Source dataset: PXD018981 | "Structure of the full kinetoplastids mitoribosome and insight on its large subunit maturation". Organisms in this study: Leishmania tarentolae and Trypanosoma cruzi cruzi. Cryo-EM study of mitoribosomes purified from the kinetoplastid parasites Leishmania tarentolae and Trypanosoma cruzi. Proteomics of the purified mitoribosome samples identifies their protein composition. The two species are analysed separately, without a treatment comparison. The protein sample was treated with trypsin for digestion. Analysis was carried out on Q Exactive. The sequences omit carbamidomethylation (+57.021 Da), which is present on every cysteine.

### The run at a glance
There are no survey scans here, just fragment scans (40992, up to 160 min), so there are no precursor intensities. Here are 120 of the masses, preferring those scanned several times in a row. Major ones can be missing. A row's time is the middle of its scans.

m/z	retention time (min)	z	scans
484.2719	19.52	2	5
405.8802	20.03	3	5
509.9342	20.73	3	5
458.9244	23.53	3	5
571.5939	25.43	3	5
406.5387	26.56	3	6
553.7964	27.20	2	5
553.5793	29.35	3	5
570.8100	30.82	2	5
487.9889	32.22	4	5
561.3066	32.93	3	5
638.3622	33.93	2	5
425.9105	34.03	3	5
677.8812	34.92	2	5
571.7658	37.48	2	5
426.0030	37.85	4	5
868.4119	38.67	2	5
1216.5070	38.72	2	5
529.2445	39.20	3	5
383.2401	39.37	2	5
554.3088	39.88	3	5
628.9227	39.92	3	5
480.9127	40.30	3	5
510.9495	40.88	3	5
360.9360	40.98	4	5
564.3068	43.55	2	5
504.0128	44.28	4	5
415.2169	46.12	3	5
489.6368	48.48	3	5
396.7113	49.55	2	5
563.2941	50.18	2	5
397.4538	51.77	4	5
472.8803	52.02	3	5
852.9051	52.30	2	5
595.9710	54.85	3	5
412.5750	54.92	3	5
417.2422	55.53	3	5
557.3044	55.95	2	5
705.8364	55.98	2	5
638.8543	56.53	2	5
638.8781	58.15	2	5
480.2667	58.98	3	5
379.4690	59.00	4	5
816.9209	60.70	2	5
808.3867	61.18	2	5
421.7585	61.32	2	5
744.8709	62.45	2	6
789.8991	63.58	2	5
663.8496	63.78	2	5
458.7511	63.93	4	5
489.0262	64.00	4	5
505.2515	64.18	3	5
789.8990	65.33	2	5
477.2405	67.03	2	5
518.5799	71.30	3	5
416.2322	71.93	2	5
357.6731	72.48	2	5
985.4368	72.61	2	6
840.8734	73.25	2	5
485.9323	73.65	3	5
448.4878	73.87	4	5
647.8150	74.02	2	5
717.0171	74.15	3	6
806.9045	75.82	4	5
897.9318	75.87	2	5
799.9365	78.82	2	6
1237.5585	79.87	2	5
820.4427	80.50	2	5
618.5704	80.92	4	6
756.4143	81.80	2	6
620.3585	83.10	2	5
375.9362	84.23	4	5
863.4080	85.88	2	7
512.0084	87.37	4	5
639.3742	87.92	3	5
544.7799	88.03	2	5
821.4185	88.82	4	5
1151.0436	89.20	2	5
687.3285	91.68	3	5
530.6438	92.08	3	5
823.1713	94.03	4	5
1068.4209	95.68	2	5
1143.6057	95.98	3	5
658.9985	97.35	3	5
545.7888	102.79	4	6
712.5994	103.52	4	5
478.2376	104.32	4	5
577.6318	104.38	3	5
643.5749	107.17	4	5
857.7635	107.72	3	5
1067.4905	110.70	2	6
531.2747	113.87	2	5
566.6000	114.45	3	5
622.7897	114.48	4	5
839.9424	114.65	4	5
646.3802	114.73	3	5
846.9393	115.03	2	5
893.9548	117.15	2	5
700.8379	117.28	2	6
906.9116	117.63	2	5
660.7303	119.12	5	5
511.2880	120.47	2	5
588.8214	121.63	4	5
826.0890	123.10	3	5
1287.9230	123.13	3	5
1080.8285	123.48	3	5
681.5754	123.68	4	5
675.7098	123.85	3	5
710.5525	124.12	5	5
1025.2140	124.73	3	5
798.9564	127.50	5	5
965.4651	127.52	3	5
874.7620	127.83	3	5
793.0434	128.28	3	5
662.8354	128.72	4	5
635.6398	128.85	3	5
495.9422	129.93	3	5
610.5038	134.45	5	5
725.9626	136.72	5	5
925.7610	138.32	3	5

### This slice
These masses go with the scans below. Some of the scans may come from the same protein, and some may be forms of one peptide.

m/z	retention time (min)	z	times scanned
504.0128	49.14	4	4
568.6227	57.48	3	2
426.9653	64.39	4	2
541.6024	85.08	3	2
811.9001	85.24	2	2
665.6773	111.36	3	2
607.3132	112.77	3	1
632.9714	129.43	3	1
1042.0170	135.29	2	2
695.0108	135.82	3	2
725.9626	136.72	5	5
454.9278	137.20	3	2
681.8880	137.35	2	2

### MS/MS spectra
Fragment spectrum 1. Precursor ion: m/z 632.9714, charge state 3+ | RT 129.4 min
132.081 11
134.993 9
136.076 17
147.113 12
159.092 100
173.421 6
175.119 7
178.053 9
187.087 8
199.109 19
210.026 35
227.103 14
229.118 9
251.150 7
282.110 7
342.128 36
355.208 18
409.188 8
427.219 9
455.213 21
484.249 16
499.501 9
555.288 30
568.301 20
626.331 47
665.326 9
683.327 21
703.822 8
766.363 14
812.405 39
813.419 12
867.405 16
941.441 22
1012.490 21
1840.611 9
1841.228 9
Candidates: no peptide assigned

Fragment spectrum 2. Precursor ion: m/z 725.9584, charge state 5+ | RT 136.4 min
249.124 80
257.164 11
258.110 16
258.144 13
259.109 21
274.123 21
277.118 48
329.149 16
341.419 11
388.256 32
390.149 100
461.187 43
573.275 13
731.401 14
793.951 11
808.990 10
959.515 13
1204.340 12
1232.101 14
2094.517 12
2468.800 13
Candidates: unidentified

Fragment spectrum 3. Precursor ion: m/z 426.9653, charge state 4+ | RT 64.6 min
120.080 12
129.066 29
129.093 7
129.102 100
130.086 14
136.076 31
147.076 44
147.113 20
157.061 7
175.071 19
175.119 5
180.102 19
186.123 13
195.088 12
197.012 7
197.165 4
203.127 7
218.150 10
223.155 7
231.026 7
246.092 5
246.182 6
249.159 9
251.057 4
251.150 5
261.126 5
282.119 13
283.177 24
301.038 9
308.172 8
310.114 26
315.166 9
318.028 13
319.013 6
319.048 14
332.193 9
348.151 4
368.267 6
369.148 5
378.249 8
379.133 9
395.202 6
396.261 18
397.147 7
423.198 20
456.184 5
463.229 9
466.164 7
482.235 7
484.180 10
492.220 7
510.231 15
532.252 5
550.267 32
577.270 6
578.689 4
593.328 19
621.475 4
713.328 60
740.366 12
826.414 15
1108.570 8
Candidates:
1. SSN[Deamidated]GHLPGKIYSMNAK | 0.90
Source protein: Uncharacterized protein (LtaPh_0805500, A0A640KEM1)
Labelled peaks:
129.102	y1-H2O+
130.086	y1-NH3+
136.076	imm Y
147.076	a2+
147.113	y1+
157.061	b2-H2O+
175.071	b2+
218.150	y2+
283.177	internal PGK
308.172	internal GHL
310.114	internal N[Deamidated]GH
315.166	y3-NH3+
332.193	y3+
396.261	internal LPGK
397.147	internal SN[Deamidated]GH
423.198	internal N[Deamidated]GHL
456.184	a5+
463.229	y4+
466.164	b5-H2O+
484.180	b5+
532.252	y5-H2O+
550.267	y5+
713.328	y6+
826.414	y7+

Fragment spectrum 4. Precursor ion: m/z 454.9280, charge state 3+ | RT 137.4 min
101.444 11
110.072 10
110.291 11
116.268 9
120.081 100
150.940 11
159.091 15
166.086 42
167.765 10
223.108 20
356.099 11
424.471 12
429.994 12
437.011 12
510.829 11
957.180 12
Candidates:
1. AVLHHWLLGLGF | 0.60
Source protein: Uncharacterized protein (LtaPh_0805500, A0A640KEM1), if the peptide is right
Labelled peaks:
110.072	imm H
120.081	imm F
159.091	imm W
166.086	y1+
223.108	y2+

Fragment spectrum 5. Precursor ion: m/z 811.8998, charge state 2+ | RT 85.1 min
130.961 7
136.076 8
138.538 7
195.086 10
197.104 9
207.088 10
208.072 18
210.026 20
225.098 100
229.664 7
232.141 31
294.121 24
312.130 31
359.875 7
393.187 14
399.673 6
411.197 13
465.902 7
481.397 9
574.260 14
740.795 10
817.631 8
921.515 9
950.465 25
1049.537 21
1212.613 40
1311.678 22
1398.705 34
Candidates:
1. SHSVYVYNVNLDGR | 0.90
Source protein: Uncharacterized protein (LtaPh_0805500, A0A640KEM1)
Labelled peaks:
136.076	imm Y
197.104	a2+
207.088	b2-H2O+
225.098	b2+
232.141	y2+
294.121	b3-H2O+
312.130	b3+
393.187	b4-H2O+
411.197	b4+
574.260	b5+
950.465	y8+
1049.537	y9+
1212.613	y10+
1311.678	y11+
1398.705	y12+

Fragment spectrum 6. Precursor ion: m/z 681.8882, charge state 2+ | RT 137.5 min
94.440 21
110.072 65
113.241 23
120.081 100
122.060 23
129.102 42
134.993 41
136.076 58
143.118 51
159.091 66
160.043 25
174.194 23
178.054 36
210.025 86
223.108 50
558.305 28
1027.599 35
Candidates:
1. AVLHHWLLGLGF | 0.90
Source protein: Uncharacterized protein (LtaPh_0805500, A0A640KEM1)
Labelled peaks:
110.072	imm H
120.081	imm F
143.118	a2+
159.091	imm W
223.108	y2+
558.305	b5+
1027.599	b9+

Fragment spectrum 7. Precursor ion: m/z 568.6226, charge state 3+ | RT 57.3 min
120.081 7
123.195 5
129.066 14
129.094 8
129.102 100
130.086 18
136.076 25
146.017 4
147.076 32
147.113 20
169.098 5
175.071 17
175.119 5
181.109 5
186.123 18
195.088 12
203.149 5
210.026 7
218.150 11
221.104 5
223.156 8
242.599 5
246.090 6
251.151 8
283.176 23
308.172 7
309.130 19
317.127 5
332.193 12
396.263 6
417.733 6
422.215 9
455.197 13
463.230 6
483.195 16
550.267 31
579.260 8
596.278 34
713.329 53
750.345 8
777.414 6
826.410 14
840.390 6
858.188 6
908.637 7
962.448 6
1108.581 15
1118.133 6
Against scan 3, the neutral mass is about 0.99 Da lighter. Recurring here: scan 3's b2+, y1+, y2+, y3+, y4+, y5+, y6+ and y7+. Shifted by that mass: that scan's b5+ to 483.195.
Candidates:
1. SSNGHLPGKIYSMNAK | 0.99
Source protein: Uncharacterized protein (LtaPh_0805500, A0A640KEM1)
Labelled peaks:
129.102	y1-H2O+
130.086	y1-NH3+
136.076	imm Y
147.076	a2+
147.113	y1+
175.071	b2+
186.123	internal GK
195.088	internal GH
218.150	y2+
223.156	internal HL-CO
246.090	internal MN
251.151	internal HL
283.176	internal PGK
308.172	internal GHL
309.130	internal NGH
317.127	internal MNA
332.193	y3+
396.263	internal LPGK
422.215	internal NGHL
455.197	a5+
463.230	y4+
483.195	b5+
550.267	y5+
596.278	b6+
713.329	y6+
826.410	y7+
1108.581	y10+

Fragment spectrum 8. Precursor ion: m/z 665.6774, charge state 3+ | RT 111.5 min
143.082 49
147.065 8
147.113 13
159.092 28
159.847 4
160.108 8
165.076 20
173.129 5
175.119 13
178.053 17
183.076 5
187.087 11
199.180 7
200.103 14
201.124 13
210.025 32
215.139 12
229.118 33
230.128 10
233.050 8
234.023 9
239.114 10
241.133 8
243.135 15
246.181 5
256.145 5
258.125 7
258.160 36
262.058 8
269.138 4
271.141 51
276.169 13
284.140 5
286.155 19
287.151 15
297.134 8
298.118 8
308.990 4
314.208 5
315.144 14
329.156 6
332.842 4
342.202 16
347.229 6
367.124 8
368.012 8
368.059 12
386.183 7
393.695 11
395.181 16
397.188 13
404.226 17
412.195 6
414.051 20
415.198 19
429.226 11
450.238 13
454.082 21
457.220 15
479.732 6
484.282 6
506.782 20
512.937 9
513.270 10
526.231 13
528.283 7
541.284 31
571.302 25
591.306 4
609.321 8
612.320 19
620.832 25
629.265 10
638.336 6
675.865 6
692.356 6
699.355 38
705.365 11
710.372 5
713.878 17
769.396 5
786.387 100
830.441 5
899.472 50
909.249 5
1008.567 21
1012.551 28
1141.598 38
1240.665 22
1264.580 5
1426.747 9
Candidates: not identified

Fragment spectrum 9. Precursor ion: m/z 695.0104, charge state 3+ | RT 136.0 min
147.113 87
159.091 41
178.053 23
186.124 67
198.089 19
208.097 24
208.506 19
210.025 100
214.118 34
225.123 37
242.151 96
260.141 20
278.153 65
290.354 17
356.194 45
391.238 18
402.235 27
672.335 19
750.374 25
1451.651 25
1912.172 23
Candidates:
1. IQNVEGDVFRFEEELMK | 0.90
Source protein: Uncharacterized protein (LtaPh_0805500, A0A640KEM1)
Labelled peaks:
147.113	y1+
186.124	internal NV-CO
214.118	internal NV
225.123	b2-NH3+
242.151	b2+
260.141	y2-H2O+
278.153	y2+
356.194	b3+
391.238	y3+

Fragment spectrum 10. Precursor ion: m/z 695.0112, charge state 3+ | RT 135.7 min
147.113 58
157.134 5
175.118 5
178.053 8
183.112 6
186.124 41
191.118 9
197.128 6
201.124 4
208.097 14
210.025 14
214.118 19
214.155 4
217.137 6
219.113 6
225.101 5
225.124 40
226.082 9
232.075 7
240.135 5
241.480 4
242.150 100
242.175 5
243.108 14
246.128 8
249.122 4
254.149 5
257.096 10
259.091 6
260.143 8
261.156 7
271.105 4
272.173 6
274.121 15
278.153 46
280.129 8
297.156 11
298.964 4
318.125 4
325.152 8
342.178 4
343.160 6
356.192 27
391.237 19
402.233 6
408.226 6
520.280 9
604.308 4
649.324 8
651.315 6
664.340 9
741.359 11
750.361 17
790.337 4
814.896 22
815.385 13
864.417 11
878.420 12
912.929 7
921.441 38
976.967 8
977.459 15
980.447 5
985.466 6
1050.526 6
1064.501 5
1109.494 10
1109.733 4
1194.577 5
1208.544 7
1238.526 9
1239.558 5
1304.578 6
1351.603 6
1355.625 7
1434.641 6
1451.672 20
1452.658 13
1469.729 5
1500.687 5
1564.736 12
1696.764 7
The same precursor as scan 9 and at about the same time. The peaks in common include scan 9's b2+, b3+, y1+, y2+ and y3+.
Candidates:
1. IQNVEGDVFRFEEELMK | 0.99
Source protein: Uncharacterized protein (LtaPh_0805500, A0A640KEM1)
Labelled peaks:
147.113	y1+
186.124	internal NV-CO
214.118	internal NV
214.155	a2+
225.124	b2-NH3+
242.150	b2+
243.108	internal QN
259.091	internal EE
260.143	y2-H2O+
278.153	y2+
325.152	internal NVE-H2O
342.178	internal QNV
343.160	internal NVE
356.192	b3+
391.237	y3+
520.280	y4+
649.324	y5+
664.340	y10++
741.359	y12-H2O++
750.361	y12++
864.417	y14++
912.929	y15-NH3++
921.441	y15++
985.466	y16++
1064.501	y8-NH3+

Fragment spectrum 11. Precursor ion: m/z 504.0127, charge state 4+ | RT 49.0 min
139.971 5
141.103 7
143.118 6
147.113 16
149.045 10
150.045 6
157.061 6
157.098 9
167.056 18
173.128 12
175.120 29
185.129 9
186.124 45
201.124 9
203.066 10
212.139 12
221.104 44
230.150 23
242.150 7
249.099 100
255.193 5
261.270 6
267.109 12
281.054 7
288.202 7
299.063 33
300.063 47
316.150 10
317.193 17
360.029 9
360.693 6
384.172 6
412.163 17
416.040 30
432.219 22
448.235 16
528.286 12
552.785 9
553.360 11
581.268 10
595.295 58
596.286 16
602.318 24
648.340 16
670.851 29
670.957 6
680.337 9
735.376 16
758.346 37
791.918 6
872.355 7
Candidates: no peptide assigned

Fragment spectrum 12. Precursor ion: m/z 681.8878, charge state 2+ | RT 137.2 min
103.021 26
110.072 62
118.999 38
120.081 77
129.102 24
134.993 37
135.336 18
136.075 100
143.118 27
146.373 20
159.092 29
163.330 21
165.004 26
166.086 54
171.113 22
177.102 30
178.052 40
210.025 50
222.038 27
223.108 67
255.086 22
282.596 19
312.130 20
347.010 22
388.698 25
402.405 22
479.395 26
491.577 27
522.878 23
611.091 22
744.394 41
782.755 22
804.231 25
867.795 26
Candidates:
1. AVLHHWLLGLGF | 0.90
Source protein: Uncharacterized protein (LtaPh_0805500, A0A640KEM1)
Labelled peaks:
110.072	imm H
120.081	imm F
143.118	a2+
159.092	imm W
166.086	y1+
171.113	b2+
223.108	y2+
744.394	b6+

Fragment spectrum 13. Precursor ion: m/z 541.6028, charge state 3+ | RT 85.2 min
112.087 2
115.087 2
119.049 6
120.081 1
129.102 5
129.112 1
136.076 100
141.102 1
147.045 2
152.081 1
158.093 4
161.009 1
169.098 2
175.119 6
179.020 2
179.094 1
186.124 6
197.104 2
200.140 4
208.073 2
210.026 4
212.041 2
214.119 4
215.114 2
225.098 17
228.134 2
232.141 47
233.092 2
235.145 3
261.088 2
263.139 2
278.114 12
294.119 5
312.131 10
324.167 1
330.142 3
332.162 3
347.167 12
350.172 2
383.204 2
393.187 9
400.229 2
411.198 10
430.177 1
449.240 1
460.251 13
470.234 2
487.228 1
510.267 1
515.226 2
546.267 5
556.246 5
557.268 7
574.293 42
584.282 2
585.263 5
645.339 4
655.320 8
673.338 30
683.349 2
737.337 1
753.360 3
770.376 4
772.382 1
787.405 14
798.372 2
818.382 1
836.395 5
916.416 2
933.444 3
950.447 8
Same neutral mass as scan 5, at another charge and at about the same time. Recurring here: scan 5's b2+, b3+, b4+ and y2+.
Candidates:
1. SHSVYVYNVNLDGR | 0.99
Source protein: Uncharacterized protein (LtaPh_0805500, A0A640KEM1)
Labelled peaks:
112.087	imm R-NH3
129.112	imm R
136.076	imm Y
158.093	y1-NH3+
175.119	y1+
186.124	internal NV-CO
197.104	a2+
200.140	internal NL-CO
214.119	internal NV
215.114	y2-NH3+
225.098	b2+
228.134	internal NL
232.141	y2+
235.145	internal VY-CO
263.139	internal VY
278.114	internal YN
294.119	b3-H2O+
312.131	b3+
324.167	internal HSV
330.142	y3-NH3+
332.162	internal SVY-H2O
347.167	y3+
350.172	internal SVY
383.204	a4+
393.187	b4-H2O+
411.198	b4+
449.240	internal SVYV
460.251	y4+
487.228	internal HSVY
556.246	b5-H2O+
557.268	y5-NH3+
574.293	y5+
655.320	b6-H2O+
770.376	y7-NH3+
787.405	y7+
818.382	b7-H2O+
836.395	b7+
933.444	y8-NH3+

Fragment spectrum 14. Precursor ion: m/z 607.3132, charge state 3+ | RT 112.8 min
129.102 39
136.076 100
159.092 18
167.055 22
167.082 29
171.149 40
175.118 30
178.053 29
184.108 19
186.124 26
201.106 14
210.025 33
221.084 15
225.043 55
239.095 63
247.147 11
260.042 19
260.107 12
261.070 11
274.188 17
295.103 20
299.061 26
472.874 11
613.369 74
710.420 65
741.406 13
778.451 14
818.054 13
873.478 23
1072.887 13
Candidates: unassigned

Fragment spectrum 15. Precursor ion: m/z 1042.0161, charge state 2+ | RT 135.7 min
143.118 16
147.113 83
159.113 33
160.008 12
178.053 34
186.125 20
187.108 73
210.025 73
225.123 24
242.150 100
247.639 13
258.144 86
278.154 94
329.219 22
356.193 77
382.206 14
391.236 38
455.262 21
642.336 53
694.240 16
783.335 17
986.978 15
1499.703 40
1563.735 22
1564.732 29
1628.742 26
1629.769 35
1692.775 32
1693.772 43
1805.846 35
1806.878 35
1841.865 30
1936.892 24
Same neutral mass as scan 10, in a different charge state and at about the same time. Shared peaks include scan 10's b2+, b3+, y1+, y2+ and y3+.
Candidates:
1. IQNVEGDVFRFEEELMK | 0.99
Source protein: Uncharacterized protein (LtaPh_0805500, A0A640KEM1)
Labelled peaks:
147.113	y1+
225.123	b2-NH3+
242.150	b2+
278.154	y2+
356.193	b3+
391.236	y3+
455.262	b4+
1499.703	y12+
1563.735	b13+
1564.732	b13+ M+1
1628.742	y13+
1692.775	b14+
1693.772	b14+ M+1
1805.846	b15+
1841.865	y15+
1936.892	b16+

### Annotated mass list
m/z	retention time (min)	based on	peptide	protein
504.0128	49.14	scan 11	unassigned	-
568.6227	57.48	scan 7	SSNGHLPGKIYSMNAK	Uncharacterized protein (A0A640KEM1)
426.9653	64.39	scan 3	SSN[Deamidated]GHLPGKIYSMNAK	Uncharacterized protein (A0A640KEM1)
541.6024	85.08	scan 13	SHSVYVYNVNLDGR	Uncharacterized protein (A0A640KEM1)
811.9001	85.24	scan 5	SHSVYVYNVNLDGR	Uncharacterized protein (A0A640KEM1)
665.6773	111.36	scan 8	unassigned	-
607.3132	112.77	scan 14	unassigned	-
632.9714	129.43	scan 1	unassigned	-
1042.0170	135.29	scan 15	IQNVEGDVFRFEEELMK	Uncharacterized protein (A0A640KEM1)
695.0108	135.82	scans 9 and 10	IQNVEGDVFRFEEELMK	Uncharacterized protein (A0A640KEM1)
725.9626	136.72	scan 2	unassigned	-
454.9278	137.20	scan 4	AVLHHWLLGLGF (uncertain)	Uncharacterized protein (A0A640KEM1), if the peptide is right
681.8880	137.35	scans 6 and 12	AVLHHWLLGLGF	Uncharacterized protein (A0A640KEM1)

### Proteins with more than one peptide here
- Scans 3, 5, 6, 7, 9, 10, 12, 13 and 15: 4 peptides of Uncharacterized protein (LtaPh_0805500, A0A640KEM1). These scans cover residues 199-214, 224-240 and 251-276 of its 276 residues. Scan 4 may belong here too.